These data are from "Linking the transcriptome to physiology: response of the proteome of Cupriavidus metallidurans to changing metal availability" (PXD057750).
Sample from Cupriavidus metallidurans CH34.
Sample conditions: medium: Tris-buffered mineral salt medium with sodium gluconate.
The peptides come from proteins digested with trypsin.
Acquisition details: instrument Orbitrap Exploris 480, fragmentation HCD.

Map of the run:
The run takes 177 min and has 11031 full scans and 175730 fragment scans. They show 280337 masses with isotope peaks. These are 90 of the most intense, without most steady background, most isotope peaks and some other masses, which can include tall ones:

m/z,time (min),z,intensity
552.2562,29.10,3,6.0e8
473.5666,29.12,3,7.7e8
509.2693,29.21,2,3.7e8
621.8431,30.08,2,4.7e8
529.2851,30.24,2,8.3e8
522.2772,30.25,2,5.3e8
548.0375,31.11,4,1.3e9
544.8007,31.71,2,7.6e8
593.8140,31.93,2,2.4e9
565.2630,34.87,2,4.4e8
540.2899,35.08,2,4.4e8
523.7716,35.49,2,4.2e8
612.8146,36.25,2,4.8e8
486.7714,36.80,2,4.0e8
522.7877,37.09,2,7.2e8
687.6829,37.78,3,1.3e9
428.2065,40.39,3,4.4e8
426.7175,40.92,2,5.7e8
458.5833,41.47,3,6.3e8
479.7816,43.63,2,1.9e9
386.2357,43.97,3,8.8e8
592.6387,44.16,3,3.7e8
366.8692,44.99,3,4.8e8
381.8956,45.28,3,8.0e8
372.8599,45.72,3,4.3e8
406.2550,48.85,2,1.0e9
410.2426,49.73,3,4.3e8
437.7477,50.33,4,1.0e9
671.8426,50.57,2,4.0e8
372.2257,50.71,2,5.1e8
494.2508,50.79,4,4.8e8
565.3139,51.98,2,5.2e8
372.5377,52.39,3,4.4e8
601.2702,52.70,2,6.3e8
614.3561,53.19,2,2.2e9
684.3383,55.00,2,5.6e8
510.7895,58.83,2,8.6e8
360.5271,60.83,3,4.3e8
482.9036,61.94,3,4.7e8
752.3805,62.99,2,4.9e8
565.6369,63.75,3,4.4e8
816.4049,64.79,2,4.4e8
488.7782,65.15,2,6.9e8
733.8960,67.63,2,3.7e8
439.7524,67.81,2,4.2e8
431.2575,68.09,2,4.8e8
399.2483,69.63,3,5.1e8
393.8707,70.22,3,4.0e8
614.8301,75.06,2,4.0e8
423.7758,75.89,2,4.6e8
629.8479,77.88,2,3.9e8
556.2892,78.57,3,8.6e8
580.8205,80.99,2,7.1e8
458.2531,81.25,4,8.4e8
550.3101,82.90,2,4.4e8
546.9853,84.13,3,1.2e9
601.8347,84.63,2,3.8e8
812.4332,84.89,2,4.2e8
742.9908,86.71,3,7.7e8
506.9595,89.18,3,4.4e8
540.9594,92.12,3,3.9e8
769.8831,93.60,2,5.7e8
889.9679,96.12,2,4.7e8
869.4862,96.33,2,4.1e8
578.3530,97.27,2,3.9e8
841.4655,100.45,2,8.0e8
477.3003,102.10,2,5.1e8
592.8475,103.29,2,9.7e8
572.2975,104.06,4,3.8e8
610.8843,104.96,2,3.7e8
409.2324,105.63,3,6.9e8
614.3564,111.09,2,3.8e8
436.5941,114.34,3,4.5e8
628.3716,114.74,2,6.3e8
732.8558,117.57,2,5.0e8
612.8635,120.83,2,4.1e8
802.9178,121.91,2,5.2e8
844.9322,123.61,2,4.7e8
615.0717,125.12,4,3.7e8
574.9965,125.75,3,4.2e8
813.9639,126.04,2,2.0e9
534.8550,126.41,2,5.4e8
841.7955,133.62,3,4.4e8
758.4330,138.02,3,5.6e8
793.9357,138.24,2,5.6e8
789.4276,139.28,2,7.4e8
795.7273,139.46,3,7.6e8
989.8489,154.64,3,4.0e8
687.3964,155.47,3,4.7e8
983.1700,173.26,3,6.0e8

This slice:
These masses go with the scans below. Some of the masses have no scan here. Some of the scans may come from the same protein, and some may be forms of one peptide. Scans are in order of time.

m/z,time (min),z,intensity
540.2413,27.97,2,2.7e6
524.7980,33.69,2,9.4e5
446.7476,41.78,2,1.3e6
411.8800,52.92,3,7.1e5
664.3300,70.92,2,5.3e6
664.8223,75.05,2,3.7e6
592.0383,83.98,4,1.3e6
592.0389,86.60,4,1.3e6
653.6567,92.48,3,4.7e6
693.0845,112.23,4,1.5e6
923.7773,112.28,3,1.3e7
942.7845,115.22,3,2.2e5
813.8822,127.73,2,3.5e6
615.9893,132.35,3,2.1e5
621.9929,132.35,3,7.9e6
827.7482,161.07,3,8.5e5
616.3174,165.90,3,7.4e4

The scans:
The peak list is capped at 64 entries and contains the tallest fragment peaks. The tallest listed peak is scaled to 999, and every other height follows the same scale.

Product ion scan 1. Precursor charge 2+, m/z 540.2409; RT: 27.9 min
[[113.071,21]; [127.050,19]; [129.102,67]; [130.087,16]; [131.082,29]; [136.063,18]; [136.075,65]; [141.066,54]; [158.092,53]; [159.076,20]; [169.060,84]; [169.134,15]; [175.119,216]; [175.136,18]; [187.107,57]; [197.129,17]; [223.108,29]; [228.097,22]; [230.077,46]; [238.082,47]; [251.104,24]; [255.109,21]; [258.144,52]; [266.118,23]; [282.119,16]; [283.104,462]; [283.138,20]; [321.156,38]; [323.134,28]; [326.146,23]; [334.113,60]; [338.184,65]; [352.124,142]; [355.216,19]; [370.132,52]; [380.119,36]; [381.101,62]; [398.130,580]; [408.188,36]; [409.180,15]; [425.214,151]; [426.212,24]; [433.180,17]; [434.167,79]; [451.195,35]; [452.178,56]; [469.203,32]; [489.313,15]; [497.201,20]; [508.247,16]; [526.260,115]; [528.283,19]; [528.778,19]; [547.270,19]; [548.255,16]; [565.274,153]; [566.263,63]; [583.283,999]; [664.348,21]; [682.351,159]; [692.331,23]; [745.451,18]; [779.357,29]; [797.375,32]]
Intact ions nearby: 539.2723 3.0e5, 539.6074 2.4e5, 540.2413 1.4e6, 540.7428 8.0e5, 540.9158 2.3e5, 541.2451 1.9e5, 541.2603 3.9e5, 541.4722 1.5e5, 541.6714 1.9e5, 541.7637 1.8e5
First choice: (-17.03)-QGNDVGTSYR
Confidence: high
Other contenders: none close
Source protein: Peptide methionine sulfoxide reductase MsrA (msrA, Q1LEK7)
Fragment annotation: 131.082 (internal-GT-CO) | 136.075 (Imm-Y) | 141.066 (a2) | 158.092 (y1-NH3) | 159.076 (internal-GT) | 169.060 (b2) | 175.119 (y1) | 223.108 (internal-SY-CO) | 230.077 (internal-ND) | 251.104 (internal-SY) | 255.109 (a3) | 258.144 (internal-VGT) | 283.104 (b3) | 283.138 (y5-H2O(2+)) | 321.156 (y2-NH3) | 338.184 (y2) | 370.132 (a4) | 380.119 (b4-H2O) | 381.101 (b4-NH3) | 398.130 (b4) | 408.188 (y3-NH3) | 425.214 (y3) | 469.203 (a5) | 497.201 (b5) | 508.247 (y4-H2O) | 526.260 (y4) | 565.274 (y5-H2O) | 583.283 (y5) | 682.351 (y6) | 797.375 (y7)

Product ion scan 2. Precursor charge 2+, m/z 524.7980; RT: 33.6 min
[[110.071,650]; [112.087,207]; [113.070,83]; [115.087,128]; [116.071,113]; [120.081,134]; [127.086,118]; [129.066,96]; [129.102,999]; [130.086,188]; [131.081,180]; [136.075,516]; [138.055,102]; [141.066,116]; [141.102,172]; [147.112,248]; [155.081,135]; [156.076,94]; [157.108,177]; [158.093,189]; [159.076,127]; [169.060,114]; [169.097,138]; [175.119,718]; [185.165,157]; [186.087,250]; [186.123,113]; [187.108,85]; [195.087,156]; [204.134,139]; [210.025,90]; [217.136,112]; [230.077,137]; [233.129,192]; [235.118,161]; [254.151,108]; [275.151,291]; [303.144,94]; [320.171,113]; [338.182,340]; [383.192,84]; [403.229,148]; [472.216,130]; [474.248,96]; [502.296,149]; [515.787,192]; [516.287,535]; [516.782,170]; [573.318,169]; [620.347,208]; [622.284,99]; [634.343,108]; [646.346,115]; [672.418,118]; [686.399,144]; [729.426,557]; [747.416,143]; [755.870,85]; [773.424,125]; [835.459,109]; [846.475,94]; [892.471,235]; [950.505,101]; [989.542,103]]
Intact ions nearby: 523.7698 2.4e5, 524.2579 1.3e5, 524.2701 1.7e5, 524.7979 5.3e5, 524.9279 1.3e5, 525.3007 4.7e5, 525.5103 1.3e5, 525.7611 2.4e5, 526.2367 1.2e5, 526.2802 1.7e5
First choice: RYPGVLSTR
Confidence: high
Other contenders: none close
Source protein: Peptide methionine sulfoxide reductase MsrA (msrA, Q1LEK7)
Fragment annotation: 112.087 (Imm-R-NH3) | 136.075 (Imm-Y) | 157.108 (y1-H2O) | 158.093 (y1-NH3) | 175.119 (y1) | 254.151 (internal-PGV) | 303.144 (b2-NH3) | 320.171 (b2) | 474.248 (b4) | 515.787 (prec-H2O(2+)) | 516.287 (prec-NH3(2+)) | 573.318 (b5) | 686.399 (b6) | 729.426 (y7) | 773.424 (b7) | 892.471 (y8)

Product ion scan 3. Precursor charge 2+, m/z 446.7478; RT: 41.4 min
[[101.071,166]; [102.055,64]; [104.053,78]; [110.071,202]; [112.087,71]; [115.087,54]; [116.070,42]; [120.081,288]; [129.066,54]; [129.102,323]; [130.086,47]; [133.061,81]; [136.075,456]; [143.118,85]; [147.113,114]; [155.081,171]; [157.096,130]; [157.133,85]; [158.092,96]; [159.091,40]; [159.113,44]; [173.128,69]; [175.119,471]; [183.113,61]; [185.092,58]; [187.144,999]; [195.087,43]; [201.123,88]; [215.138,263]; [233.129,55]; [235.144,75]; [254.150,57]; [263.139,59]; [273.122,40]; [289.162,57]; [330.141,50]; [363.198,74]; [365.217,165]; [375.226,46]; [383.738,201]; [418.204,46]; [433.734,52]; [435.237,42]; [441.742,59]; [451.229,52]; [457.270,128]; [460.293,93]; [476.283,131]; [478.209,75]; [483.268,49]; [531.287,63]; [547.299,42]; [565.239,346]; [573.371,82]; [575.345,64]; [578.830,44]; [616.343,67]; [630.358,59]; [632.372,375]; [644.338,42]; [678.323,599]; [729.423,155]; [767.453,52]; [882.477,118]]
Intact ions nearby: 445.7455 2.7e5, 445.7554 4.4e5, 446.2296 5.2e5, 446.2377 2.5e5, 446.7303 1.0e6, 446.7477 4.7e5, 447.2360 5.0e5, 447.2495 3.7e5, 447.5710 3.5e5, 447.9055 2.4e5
First choice: YPGVLSTR
Confidence: high
Other contenders: none close
Source protein: Peptide methionine sulfoxide reductase MsrA (msrA, Q1LEK7)
Fragment annotation: 112.087 (Imm-R-NH3) | 136.075 (Imm-Y) | 158.092 (y1-NH3) | 175.119 (y1) | 233.129 (a2) | 254.150 (internal-PGV) | 363.198 (y3) | 365.217 (y7(2+)) | 476.283 (y4) | 575.345 (y5) | 632.372 (y6) | 729.423 (y7)

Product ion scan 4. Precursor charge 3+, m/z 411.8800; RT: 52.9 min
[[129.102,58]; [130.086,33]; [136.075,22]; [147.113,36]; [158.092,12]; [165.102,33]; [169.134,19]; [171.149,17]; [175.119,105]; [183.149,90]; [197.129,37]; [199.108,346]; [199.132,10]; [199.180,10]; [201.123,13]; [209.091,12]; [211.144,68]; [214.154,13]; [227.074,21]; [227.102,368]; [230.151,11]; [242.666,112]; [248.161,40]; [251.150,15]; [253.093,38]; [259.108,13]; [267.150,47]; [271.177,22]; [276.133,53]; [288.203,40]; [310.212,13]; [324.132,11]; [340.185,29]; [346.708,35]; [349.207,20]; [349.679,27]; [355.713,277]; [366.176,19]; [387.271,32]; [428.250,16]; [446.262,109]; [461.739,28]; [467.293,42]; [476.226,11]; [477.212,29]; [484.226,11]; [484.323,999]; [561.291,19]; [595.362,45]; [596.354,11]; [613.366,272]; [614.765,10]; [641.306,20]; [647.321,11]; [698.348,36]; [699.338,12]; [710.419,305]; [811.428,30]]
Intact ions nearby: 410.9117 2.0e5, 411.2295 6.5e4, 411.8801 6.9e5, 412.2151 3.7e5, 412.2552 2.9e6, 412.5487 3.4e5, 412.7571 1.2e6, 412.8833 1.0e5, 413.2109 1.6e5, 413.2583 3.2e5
First choice: FFQIHDPTTK
Confidence: fairly high
Other contenders: none close
Source protein: Peptide methionine sulfoxide reductase MsrA (msrA, Q1LEK7)
Fragment annotation: 129.102 (y1-H2O) | 130.086 (y1-NH3) | 147.113 (y1) | 230.151 (y2-H2O) | 248.161 (y2) | 267.150 (a2) | 349.207 (y3) | 349.679 (y6(2+)) | 428.250 (y4-H2O) | 446.262 (y4) | 461.739 (y8-NH3(2+)) | 561.291 (y5) | 698.348 (y6) | 811.428 (y7)

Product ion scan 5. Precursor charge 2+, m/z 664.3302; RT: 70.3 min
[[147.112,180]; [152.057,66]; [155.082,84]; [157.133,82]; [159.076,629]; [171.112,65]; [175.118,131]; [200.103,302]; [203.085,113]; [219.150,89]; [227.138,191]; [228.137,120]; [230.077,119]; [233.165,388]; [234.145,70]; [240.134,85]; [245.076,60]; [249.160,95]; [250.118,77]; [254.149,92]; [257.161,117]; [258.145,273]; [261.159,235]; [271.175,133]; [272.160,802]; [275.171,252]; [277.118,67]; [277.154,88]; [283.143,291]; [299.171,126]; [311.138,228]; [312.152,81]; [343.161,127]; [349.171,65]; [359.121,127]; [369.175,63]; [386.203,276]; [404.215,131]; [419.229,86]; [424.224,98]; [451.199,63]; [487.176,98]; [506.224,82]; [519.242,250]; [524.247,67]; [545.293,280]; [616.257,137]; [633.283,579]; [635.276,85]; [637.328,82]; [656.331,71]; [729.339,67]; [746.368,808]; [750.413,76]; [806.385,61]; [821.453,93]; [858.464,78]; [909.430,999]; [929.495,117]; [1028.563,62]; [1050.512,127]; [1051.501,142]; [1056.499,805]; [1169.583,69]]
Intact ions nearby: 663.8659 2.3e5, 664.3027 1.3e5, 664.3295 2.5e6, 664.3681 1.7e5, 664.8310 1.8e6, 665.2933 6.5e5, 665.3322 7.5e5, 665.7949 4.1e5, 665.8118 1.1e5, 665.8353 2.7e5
First choice: SAIFYLNDEQK
Confidence: high
Other contenders: none close
Source protein: Peptide methionine sulfoxide reductase MsrA (msrA, Q1LEK7)
Fragment annotation: 147.112 (y1) | 159.076 (b2) | 230.077 (internal-ND) | 233.165 (internal-IF-CO) | 245.076 (internal-DE) | 249.160 (internal-YL-CO) | 254.149 (b3-H2O) | 257.161 (y2-H2O) | 258.145 (y2-NH3) | 261.159 (internal-IF) | 272.160 (b3) | 275.171 (y2) | 277.154 (internal-YL) | 283.143 (internal-FY-CO) | 311.138 (internal-FY) | 343.161 (internal-LND) | 359.121 (internal-NDE) | 386.203 (y3-H2O) | 404.215 (y3) | 419.229 (b4) | 424.224 (internal-IFY) | 487.176 (internal-NDEQ) | 506.224 (internal-YLND) | 519.242 (y4) | 616.257 (y5-NH3) | 633.283 (y5) | 729.339 (y6-NH3) | 746.368 (y6) | 909.430 (y7) | 1056.499 (y8) | 1169.583 (y9)

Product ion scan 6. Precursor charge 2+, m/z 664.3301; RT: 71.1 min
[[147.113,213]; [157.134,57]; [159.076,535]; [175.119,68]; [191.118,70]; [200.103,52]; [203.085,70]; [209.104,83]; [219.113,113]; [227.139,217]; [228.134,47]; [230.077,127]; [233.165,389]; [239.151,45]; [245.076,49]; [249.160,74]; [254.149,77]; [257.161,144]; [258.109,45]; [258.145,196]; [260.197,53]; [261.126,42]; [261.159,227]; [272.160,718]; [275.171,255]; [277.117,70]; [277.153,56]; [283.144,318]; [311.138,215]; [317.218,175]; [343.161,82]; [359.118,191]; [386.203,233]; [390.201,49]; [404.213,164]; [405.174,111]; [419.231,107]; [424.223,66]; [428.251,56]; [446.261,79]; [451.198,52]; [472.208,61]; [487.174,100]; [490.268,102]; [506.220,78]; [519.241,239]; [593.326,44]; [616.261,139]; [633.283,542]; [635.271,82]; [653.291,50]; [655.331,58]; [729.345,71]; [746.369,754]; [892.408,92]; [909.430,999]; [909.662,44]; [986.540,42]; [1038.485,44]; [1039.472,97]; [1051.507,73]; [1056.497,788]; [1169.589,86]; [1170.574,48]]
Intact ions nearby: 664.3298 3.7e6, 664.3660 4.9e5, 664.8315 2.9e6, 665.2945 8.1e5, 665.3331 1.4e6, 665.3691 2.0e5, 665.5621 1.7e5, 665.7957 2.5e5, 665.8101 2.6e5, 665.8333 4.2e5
Same precursor as scan 5. Recurring here: that scan's y2, y3, y4, y5, y6, y7, y8 and y9.
First choice: SAIFYLNDEQK
Confidence: high
Other contenders: none close
Source protein: Peptide methionine sulfoxide reductase MsrA (msrA, Q1LEK7)
Fragment annotation: 147.113 (y1) | 159.076 (b2) | 228.134 (internal-LN) | 230.077 (internal-ND) | 233.165 (internal-IF-CO) | 245.076 (internal-DE) | 249.160 (internal-YL-CO) | 254.149 (b3-H2O) | 257.161 (y2-H2O) | 258.109 (internal-EQ) | 258.145 (y2-NH3) | 261.159 (internal-IF) | 272.160 (b3) | 275.171 (y2) | 277.153 (internal-YL) | 283.144 (internal-FY-CO) | 311.138 (internal-FY) | 343.161 (internal-LND) | 359.118 (internal-NDE) | 386.203 (y3-H2O) | 404.213 (y3) | 419.231 (b4) | 424.223 (internal-IFY) | 487.174 (internal-NDEQ) | 506.220 (internal-YLND) | 519.241 (y4) | 616.261 (y5-NH3) | 633.283 (y5) | 655.331 (prec-H2O(2+)) | 729.345 (y6-NH3) | 746.369 (y6) | 892.408 (y7-NH3) | 909.430 (y7) | 1038.485 (y8-H2O) | 1039.472 (y8-NH3) | 1056.497 (y8) | 1169.589 (y9)

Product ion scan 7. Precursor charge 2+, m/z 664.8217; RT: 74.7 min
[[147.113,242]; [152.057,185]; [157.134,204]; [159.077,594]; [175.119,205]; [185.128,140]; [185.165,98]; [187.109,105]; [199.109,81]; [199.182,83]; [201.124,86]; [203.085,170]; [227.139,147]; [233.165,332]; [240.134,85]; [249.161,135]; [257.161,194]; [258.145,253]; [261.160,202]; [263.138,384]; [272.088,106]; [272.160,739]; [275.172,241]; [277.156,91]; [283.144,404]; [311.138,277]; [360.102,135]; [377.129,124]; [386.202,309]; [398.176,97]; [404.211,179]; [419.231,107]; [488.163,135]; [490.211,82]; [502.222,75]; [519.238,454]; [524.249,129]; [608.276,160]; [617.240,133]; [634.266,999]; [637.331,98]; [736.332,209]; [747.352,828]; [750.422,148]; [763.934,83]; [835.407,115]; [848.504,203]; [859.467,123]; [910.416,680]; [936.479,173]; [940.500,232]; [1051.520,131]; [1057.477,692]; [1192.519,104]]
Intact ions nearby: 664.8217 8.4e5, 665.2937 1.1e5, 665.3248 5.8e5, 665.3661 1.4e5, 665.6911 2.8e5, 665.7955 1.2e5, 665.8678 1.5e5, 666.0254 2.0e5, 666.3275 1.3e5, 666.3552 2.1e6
Against scan 5, the neutral mass is about 0.98 Da heavier. The peaks in common include that scan's b2, b3, b4, y1, y2, y3 and y4. Shifted by that mass: scan 5's y5 to 634.266, y6 to 747.352, y7 to 910.416, y8 to 1057.477.
First choice: SAIFYLN(+0.98)DEQK
Confidence: high
Other contenders: none close
Source protein: Peptide methionine sulfoxide reductase MsrA (msrA, Q1LEK7)
Fragment annotation: 147.113 (y1) | 157.134 (internal-AI-CO) | 159.077 (b2) | 185.128 (internal-AI) | 233.165 (internal-IF-CO) | 249.161 (internal-YL-CO) | 257.161 (y2-H2O) | 258.145 (y2-NH3) | 261.160 (internal-IF) | 272.160 (b3) | 275.172 (y2) | 277.156 (internal-YL) | 283.144 (internal-FY-CO) | 311.138 (internal-FY) | 360.102 (internal-N(+0.98)DE) | 386.202 (y3-H2O) | 404.211 (y3) | 419.231 (b4) | 488.163 (internal-N(+0.98)DEQ) | 502.222 (y4-NH3) | 519.238 (y4) | 617.240 (y5-NH3) | 634.266 (y5) | 747.352 (y6) | 910.416 (y7) | 1057.477 (y8)

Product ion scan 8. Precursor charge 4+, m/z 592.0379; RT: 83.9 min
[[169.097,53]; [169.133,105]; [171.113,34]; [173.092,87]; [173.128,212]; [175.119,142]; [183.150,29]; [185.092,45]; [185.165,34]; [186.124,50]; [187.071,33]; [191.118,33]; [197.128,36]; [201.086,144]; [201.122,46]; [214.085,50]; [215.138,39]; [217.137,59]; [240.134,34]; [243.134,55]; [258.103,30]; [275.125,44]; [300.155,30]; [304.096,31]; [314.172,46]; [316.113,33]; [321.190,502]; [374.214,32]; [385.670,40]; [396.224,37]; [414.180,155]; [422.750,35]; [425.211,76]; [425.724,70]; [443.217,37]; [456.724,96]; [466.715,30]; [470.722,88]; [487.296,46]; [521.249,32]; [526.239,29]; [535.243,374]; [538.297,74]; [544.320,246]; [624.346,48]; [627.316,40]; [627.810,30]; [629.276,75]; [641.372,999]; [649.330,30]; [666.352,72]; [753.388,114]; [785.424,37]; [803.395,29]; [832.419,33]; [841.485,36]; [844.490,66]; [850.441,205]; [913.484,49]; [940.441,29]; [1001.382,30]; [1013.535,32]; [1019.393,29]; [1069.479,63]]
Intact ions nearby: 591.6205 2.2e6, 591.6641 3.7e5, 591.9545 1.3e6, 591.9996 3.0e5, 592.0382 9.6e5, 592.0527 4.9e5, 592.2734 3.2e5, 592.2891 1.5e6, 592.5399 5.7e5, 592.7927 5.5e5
First choice: HHGTHAEGIEIAFDPSQISYR
Confidence: high
Other contenders: none close
Source protein: Peptide methionine sulfoxide reductase MsrA (msrA, Q1LEK7)
Fragment annotation: 175.119 (y1) | 275.125 (b2) | 300.155 (internal-EGI) | 314.172 (internal-EIA) | 385.670 (b7(2+)) | 414.180 (b8(2+)) | 425.211 (y3) | 425.724 (y7(2+)) | 470.722 (b9(2+)) | 526.239 (b10-H2O(2+)) | 535.243 (b10(2+)) | 538.297 (y4) | 649.330 (y5-NH3) | 666.352 (y5) | 753.388 (y6) | 850.441 (y7) | 940.441 (b9) | 1069.479 (b10)

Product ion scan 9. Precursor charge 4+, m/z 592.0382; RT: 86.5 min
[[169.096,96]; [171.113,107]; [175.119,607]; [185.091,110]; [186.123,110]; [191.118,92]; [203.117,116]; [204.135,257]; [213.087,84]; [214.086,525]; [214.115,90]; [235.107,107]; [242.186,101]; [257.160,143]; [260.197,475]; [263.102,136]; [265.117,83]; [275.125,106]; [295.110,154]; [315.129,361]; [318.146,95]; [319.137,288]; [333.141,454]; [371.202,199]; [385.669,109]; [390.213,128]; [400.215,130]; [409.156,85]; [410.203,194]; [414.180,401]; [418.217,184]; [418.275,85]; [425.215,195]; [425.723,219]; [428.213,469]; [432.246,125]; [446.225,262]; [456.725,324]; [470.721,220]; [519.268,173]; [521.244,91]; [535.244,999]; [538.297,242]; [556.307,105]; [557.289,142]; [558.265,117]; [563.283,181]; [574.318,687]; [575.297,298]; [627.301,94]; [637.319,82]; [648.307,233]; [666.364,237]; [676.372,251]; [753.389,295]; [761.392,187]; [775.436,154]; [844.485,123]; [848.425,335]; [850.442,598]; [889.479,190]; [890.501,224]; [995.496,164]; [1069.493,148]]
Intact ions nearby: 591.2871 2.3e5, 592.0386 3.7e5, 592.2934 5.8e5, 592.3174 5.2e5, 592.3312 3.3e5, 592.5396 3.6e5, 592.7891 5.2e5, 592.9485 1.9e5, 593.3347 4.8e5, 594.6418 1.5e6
The same precursor as scan 8, but 3 min later. The peaks in common include that scan's b10(2+), y1, y3, y4, y5, y6, y7 and y7(2+).
First choice: HHGTHAEGIEIAFDPSQISYR
Confidence: high
Other contenders: none close
Source protein: Peptide methionine sulfoxide reductase MsrA (msrA, Q1LEK7)
Fragment annotation: 175.119 (y1) | 275.125 (b2) | 385.669 (b7(2+)) | 414.180 (b8(2+)) | 425.215 (y3) | 425.723 (y7(2+)) | 470.721 (b9(2+)) | 535.244 (b10(2+)) | 538.297 (y4) | 627.301 (b12(2+)) | 666.364 (y5) | 753.389 (y6) | 850.442 (y7)
Apparently also in the isolation window: FM(+15.99)NVLMLDGK, charge 2, m/z 592.30; its peaks: 204.135 (y2) | 295.110 (b2) | 409.156 (b3) | 432.246 (y4) | 563.283 (y5) | 676.372 (y6) | 775.436 (y7) | 889.479 (y8)

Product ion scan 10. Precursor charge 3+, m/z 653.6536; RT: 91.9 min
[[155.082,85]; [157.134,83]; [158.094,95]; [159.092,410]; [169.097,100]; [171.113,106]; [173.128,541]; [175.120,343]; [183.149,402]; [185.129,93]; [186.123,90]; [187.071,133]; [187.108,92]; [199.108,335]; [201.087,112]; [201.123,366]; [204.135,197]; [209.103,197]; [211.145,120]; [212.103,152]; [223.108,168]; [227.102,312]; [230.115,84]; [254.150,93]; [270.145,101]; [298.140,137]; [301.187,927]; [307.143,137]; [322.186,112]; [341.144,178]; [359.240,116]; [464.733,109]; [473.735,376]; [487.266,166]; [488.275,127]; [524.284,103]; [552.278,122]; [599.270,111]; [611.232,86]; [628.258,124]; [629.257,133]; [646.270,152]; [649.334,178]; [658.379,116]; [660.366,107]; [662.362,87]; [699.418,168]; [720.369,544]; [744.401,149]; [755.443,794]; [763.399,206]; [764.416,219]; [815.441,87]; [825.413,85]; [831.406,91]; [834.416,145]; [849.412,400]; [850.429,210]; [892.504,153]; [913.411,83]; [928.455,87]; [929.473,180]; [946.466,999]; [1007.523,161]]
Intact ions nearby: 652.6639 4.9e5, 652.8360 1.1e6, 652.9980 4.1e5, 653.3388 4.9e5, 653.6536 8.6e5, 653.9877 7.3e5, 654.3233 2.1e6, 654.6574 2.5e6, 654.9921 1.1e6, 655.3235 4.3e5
First choice: QTAEDTVADVNASGLWPGK
Confidence: fairly high
Other contenders: none close
Source protein: Peptide methionine sulfoxide reductase MsrA (msrA, Q1LEK7)
Fragment annotation: 159.092 (Imm-W) | 186.123 (y2-H2O) | 187.108 (y2-NH3) | 204.135 (y2) | 212.103 (b2-H2O) | 230.115 (b2) | 301.187 (y3) | 487.266 (y4) | 628.258 (b6-H2O) | 646.270 (b6) | 744.401 (y7) | 815.441 (y8) | 929.473 (y9)

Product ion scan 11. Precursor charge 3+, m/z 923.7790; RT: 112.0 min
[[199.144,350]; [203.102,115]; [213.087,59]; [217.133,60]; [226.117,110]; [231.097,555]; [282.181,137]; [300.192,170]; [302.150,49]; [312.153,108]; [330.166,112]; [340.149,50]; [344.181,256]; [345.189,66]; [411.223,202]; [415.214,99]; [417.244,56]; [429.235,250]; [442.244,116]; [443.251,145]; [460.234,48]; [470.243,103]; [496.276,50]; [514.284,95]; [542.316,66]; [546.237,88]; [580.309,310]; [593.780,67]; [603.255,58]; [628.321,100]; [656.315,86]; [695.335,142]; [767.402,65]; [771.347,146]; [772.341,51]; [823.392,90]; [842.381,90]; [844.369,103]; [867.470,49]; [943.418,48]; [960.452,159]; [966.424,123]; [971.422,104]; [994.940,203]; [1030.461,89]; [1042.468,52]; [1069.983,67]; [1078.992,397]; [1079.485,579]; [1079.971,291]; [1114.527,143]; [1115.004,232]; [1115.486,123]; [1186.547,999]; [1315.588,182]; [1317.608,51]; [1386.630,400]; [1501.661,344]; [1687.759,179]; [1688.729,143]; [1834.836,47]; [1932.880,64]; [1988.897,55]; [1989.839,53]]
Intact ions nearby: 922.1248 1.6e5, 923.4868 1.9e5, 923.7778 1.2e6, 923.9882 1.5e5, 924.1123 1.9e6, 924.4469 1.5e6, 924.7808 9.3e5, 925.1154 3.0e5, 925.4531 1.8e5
First choice: VVTEIAPAGPFWDAEPEHQDYLER
Confidence: high
Other contenders: none close
Source protein: Peptide methionine sulfoxide reductase MsrA (msrA, Q1LEK7)
Fragment annotation: 199.144 (b2) | 203.102 (internal-TE-CO) | 213.087 (internal-TE-H2O) | 226.117 (internal-PAG) | 231.097 (internal-TE) | 282.181 (b3-H2O) | 300.192 (b3) | 302.150 (internal-GPF) | 312.153 (internal-VTE-H2O) | 330.166 (internal-VTE) | 344.181 (internal-TEI) | 411.223 (b4-H2O) | 417.244 (y3) | 429.235 (b4) | 443.251 (internal-VTEI) | 470.243 (internal-PAGPF) | 542.316 (b5) | 546.237 (internal-PFWD) | 580.309 (y4) | 593.780 (y9(2+)) | 656.315 (internal-PAGPFW) | 695.335 (y5) | 823.392 (y6) | 844.369 (y13(2+)) | 943.418 (y7-NH3) | 960.452 (y7) | 966.424 (y15(2+)) | 994.940 (y16(2+)) | 1030.461 (y17(2+)) | 1069.983 (y18-H2O(2+)) | 1078.992 (y18(2+)) | 1079.485 (y18(2+) 13C) | 1186.547 (y9) | 1315.588 (y10) | 1386.630 (y11) | 1501.661 (y12) | 1988.897 (y16)

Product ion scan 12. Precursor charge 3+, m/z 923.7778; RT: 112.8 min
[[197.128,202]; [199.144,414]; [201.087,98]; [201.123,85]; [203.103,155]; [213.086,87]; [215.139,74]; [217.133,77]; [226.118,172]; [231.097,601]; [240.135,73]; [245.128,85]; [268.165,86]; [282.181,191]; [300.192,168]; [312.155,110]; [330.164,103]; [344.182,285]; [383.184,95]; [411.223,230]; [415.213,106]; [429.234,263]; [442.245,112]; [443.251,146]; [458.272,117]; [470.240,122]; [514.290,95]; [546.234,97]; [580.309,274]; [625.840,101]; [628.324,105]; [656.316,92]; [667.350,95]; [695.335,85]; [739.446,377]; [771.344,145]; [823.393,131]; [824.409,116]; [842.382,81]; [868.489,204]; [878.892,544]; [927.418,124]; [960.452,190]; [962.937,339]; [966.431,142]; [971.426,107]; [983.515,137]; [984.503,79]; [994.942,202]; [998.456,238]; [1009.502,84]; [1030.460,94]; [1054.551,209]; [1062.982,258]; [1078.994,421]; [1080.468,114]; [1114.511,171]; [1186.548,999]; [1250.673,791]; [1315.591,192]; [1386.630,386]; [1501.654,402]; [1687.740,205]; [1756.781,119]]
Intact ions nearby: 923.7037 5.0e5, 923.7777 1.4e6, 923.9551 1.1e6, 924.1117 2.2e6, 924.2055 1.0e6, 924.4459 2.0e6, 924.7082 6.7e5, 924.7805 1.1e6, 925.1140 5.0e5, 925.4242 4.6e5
Same precursor as scan 11. Recurring here: that scan's y9, y10, y11, y12, y15(2+), y16(2+), y17(2+) and y18(2+).
First choice: VVTEIAPAGPFWDAEPEHQDYLER
Confidence: high
Other contenders: none close
Source protein: Peptide methionine sulfoxide reductase MsrA (msrA, Q1LEK7)
Fragment annotation: 199.144 (b2) | 201.087 (internal-AE) | 201.123 (internal-VT) | 203.103 (internal-TE-CO) | 213.086 (internal-TE-H2O) | 217.133 (internal-PF-CO) | 226.118 (internal-PAG) | 231.097 (internal-TE) | 240.135 (internal-APA) | 245.128 (internal-PF) | 282.181 (b3-H2O) | 300.192 (b3) | 312.155 (internal-VTE-H2O) | 330.164 (internal-VTE) | 344.182 (internal-TEI) | 411.223 (b4-H2O) | 429.234 (b4) | 443.251 (internal-VTEI) | 470.240 (internal-PAGPF) | 546.234 (internal-PFWD) | 580.309 (y4) | 656.316 (internal-PAGPFW) | 695.335 (y5) | 823.393 (y6) | 960.452 (y7) | 966.431 (y15(2+)) | 994.942 (y16(2+)) | 1030.460 (y17(2+)) | 1078.994 (y18(2+)) | 1114.511 (y19(2+)) | 1186.548 (y9) | 1315.591 (y10) | 1386.630 (y11) | 1501.654 (y12) | 1687.740 (y13)

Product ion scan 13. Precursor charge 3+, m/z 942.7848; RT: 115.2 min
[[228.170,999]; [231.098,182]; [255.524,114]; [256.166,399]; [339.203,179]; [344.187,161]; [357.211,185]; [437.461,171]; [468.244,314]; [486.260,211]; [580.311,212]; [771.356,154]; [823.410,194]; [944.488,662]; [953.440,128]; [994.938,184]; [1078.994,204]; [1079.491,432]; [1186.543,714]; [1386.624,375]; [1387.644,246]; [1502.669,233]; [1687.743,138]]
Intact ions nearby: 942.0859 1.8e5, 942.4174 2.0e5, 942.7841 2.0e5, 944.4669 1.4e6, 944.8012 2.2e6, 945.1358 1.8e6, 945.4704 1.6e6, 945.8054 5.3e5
First choice: (+57.02)-VVTEIAPAGPFWDAEPEHQDYLER
Confidence: low
Other contenders: none close
Source protein: Peptide methionine sulfoxide reductase MsrA (msrA, Q1LEK7), if the peptide is right
Fragment annotation: 228.170 (a2) | 231.098 (internal-TE) | 256.166 (b2) | 339.203 (b3-H2O) | 357.211 (b3) | 468.244 (b4-H2O) | 486.260 (b4) | 580.311 (y4) | 823.410 (y6) | 994.938 (y16(2+)) | 1078.994 (y18(2+)) | 1079.491 (y18(2+) 13C) | 1186.543 (y9) | 1386.624 (y11) | 1687.743 (y13)

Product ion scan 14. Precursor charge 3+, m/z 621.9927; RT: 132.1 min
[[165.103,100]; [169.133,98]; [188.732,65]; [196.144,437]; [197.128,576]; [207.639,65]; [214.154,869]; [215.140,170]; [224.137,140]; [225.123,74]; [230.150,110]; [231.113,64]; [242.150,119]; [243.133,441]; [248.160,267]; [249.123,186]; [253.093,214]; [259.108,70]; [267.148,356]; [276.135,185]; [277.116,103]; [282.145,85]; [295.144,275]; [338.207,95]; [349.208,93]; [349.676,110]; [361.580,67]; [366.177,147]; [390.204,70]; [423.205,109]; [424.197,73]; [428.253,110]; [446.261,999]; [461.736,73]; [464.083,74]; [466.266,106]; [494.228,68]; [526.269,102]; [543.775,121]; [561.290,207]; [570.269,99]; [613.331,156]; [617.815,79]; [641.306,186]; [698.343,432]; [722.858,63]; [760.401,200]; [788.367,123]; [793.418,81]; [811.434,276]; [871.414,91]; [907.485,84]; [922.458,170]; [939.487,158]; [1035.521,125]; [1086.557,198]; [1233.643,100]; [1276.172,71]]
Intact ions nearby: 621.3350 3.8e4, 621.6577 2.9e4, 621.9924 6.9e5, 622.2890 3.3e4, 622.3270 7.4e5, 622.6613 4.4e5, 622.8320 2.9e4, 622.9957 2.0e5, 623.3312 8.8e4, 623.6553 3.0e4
Compared with scan 4, the neutral mass is about 630.34 Da heavier. Shared peaks include that scan's y2, y3, y4, y5, y6, y6(2+) and y7.
First choice: QILEFFFQIHDPTTK
Confidence: high
Other contenders: none close
Source protein: Peptide methionine sulfoxide reductase MsrA (msrA, Q1LEK7)
Fragment annotation: 214.154 (a2) | 215.140 (internal-LE-CO) | 224.137 (b2-H2O) | 225.123 (b2-NH3) | 230.150 (y2-H2O) | 242.150 (b2) | 243.133 (internal-LE) | 248.160 (y2) | 249.123 (internal-EF-CO) | 253.093 (internal-HD) | 259.108 (internal-EF-H2O) | 267.148 (internal-FF-CO) | 276.135 (internal-FQ) | 277.116 (internal-EF) | 295.144 (internal-FF) | 338.207 (b3-NH3) | 349.208 (y3) | 349.676 (y6(2+)) | 366.177 (internal-IHD) | 390.204 (internal-LEF) | 423.205 (internal-FFQ) | 428.253 (y4-H2O) | 446.261 (y4) | 461.736 (y8-NH3(2+)) | 466.266 (b4-H2O) | 561.290 (y5) | 570.269 (internal-FFFQ) | 613.331 (b5-H2O) | 698.343 (y6) | 760.401 (b6-H2O) | 793.418 (y7-H2O) | 811.434 (y7) | 922.458 (y8-NH3) | 939.487 (y8) | 1035.521 (b8-H2O) | 1086.557 (y9)

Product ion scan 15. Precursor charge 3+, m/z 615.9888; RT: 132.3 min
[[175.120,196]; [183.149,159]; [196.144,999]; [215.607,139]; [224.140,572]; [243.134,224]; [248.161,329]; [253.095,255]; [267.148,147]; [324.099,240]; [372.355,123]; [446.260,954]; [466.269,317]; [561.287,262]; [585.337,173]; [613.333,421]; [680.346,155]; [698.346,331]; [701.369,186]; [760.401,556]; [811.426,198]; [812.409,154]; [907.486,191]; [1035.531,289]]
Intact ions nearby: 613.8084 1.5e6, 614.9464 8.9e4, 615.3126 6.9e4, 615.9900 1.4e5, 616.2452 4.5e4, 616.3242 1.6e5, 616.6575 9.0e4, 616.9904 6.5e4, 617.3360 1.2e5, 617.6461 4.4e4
Against scan 14, the neutral mass is about 18.01 Da lighter. The peaks in common include scan 14's y2, y4, y5, y6 and y7.
First choice: QILE(-18.01)FFFQIHDPTTK
Confidence: low
Other contenders: none close
Source protein: Peptide methionine sulfoxide reductase MsrA (msrA, Q1LEK7), if the peptide is right
Fragment annotation: 224.140 (b2-H2O) | 248.161 (y2) | 253.095 (internal-HD) | 446.260 (y4) | 466.269 (b4) | 561.287 (y5) | 585.337 (a5) | 613.333 (b5) | 698.346 (y6) | 760.401 (b6) | 811.426 (y7) | 1035.531 (b8)

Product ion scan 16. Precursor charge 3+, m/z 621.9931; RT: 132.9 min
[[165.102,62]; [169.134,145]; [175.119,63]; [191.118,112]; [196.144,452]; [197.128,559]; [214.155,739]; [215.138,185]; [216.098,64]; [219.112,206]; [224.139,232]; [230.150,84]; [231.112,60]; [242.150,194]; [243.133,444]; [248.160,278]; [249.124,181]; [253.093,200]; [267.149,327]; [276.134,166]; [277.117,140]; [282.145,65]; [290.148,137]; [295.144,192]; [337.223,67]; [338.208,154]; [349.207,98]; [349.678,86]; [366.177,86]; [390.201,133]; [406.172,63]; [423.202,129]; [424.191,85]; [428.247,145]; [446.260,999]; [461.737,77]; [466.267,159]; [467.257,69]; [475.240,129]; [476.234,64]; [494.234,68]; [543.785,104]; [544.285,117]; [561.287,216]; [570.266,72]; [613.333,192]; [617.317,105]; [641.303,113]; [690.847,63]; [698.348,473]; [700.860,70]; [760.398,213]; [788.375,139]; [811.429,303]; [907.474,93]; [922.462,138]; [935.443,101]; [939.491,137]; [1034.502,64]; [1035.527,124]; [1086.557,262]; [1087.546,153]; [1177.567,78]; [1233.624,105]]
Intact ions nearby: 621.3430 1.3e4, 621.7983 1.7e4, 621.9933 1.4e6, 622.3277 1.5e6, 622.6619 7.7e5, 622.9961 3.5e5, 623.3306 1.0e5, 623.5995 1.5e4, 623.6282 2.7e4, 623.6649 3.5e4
Same precursor as scan 14. Recurring here: scan 14's y3, y4, y5, y6, y6(2+), y7, y8 and y9.
First choice: QILEFFFQIHDPTTK
Confidence: high
Other contenders: none close
Source protein: Peptide methionine sulfoxide reductase MsrA (msrA, Q1LEK7)
Fragment annotation: 214.155 (a2) | 215.138 (internal-LE-CO) | 224.139 (b2-H2O) | 230.150 (y2-H2O) | 242.150 (b2) | 243.133 (internal-LE) | 248.160 (y2) | 249.124 (internal-EF-CO) | 253.093 (internal-HD) | 267.149 (internal-FF-CO) | 276.134 (internal-FQ) | 277.117 (internal-EF) | 295.144 (internal-FF) | 337.223 (b3-H2O) | 338.208 (b3-NH3) | 349.207 (y3) | 349.678 (y6(2+)) | 366.177 (internal-IHD) | 390.201 (internal-LEF) | 423.202 (internal-FFQ) | 428.247 (y4-H2O) | 446.260 (y4) | 461.737 (y8-NH3(2+)) | 466.267 (b4-H2O) | 494.234 (internal-QIHD) | 543.785 (y9(2+)) | 544.285 (y9(2+) 13C) | 561.287 (y5) | 613.333 (b5-H2O) | 617.317 (y10(2+)) | 690.847 (y11(2+)) | 698.348 (y6) | 700.860 (b11-H2O(2+)) | 760.398 (b6-H2O) | 811.429 (y7) | 907.474 (b7-H2O) | 922.462 (y8-NH3) | 939.491 (y8) | 1035.527 (b8-H2O) | 1086.557 (y9) | 1233.624 (y10)

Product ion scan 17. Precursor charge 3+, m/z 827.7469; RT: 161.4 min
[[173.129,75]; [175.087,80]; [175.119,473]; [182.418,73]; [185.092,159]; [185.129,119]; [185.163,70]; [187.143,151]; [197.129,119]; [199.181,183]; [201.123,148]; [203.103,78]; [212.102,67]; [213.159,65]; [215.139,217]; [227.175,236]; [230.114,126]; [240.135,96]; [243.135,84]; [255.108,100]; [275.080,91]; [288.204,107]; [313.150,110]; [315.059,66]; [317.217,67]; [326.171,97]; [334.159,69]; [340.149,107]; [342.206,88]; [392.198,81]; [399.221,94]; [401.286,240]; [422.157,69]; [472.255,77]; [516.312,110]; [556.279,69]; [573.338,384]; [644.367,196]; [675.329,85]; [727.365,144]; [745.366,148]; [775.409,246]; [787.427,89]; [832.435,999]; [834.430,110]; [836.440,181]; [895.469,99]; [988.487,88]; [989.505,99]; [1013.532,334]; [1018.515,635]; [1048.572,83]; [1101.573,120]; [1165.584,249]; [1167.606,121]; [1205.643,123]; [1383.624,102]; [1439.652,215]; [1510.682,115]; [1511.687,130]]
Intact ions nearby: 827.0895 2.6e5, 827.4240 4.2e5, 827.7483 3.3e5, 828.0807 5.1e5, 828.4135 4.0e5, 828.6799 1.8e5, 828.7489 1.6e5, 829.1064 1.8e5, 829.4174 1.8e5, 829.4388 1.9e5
First choice: TTQIETAILAGGC(+57.02)FWGMQDLLR
Confidence: high
Other contenders: none close
Source protein: Peptide methionine sulfoxide reductase MsrA (msrA, Q1LEK7)
Fragment annotation: 175.119 (y1) | 185.092 (b2-H2O) | 185.129 (internal-AI) | 199.181 (internal-IL-CO) | 203.103 (b2) | 212.102 (internal-TQ-H2O) | 215.139 (internal-IE-CO) | 227.175 (internal-IL) | 230.114 (internal-TQ) | 243.135 (internal-IE) | 275.080 (internal-GGC(+57.02)) | 288.204 (y2) | 313.150 (b3-H2O) | 401.286 (y3) | 516.312 (y4) | 644.367 (y5) | 727.365 (b7-H2O) | 745.366 (b7) | 775.409 (y6) | 832.435 (y7) | 1018.515 (y8) | 1165.584 (y9) | 1439.652 (y12) | 1510.682 (y13) | 1511.687 (y13 13C)

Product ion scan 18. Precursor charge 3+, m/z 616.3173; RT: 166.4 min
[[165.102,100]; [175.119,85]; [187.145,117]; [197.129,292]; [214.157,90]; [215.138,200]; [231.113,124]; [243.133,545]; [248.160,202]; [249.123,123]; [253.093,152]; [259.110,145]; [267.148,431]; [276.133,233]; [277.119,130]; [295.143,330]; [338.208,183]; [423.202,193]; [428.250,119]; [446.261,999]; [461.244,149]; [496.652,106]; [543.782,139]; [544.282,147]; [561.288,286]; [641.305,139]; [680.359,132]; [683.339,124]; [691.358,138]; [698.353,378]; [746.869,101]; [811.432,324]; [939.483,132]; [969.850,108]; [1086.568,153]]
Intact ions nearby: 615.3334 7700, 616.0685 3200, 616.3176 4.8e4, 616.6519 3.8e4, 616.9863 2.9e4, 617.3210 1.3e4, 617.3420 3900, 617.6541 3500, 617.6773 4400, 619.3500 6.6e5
Relative to scan 14, this peptide measures about 17.03 Da lighter. Recurring here: scan 14's y2, y4, y5, y6, y7, y8 and y9.
First choice: (-17.03)-QILEFFFQIHDPTTK
Confidence: high
Other contenders: none close
Source protein: Peptide methionine sulfoxide reductase MsrA (msrA, Q1LEK7)
Fragment annotation: 197.129 (a2) | 215.138 (internal-LE-CO) | 243.133 (internal-LE) | 248.160 (y2) | 249.123 (internal-EF-CO) | 253.093 (internal-HD) | 259.110 (internal-EF-H2O) | 267.148 (internal-FF-CO) | 276.133 (internal-FQ) | 277.119 (internal-EF) | 295.143 (internal-FF) | 338.208 (b3) | 423.202 (internal-FFQ) | 428.250 (y4-H2O) | 446.261 (y4) | 461.244 (y8-H2O(2+)) | 543.782 (y9(2+)) | 544.282 (y9(2+) 13C) | 561.288 (y5) | 698.353 (y6) | 811.432 (y7) | 939.483 (y8) | 1086.568 (y9)

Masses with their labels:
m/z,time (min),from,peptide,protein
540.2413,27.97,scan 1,(-17.03)-QGNDVGTSYR,msrA
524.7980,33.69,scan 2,RYPGVLSTR,msrA
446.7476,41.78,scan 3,YPGVLSTR,msrA
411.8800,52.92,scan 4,FFQIHDPTTK,msrA
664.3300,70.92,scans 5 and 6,SAIFYLNDEQK,msrA
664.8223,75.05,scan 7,SAIFYLN(+0.98)DEQK,msrA
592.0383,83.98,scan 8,HHGTHAEGIEIAFDPSQISYR,msrA
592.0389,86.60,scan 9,HHGTHAEGIEIAFDPSQISYR,msrA
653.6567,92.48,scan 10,QTAEDTVADVNASGLWPGK,msrA
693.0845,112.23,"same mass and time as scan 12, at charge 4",VVTEIAPAGPFWDAEPEHQDYLER,msrA
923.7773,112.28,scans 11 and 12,VVTEIAPAGPFWDAEPEHQDYLER,msrA
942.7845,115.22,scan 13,(+57.02)-VVTEIAPAGPFWDAEPEHQDYLER (only a guess),"msrA, if the peptide is right"
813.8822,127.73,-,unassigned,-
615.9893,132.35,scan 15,QILE(-18.01)FFFQIHDPTTK (uncertain),"msrA, if the peptide is right"
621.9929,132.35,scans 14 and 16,QILEFFFQIHDPTTK,msrA
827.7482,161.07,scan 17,TTQIETAILAGGC(+57.02)FWGMQDLLR,msrA
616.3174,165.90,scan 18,(-17.03)-QILEFFFQIHDPTTK,msrA

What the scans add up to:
- Scans 1, 2, 3, 4, 5, 6, 7, 8, 9, 10, 11, 12, 14, 16, 17 and 18: 10 peptides of Peptide methionine sulfoxide reductase MsrA (msrA, Q1LEK7). These scans cover residues 2-32, 47-82 and 85-148 of its 168 residues. Scans 13 and 15 may belong here too.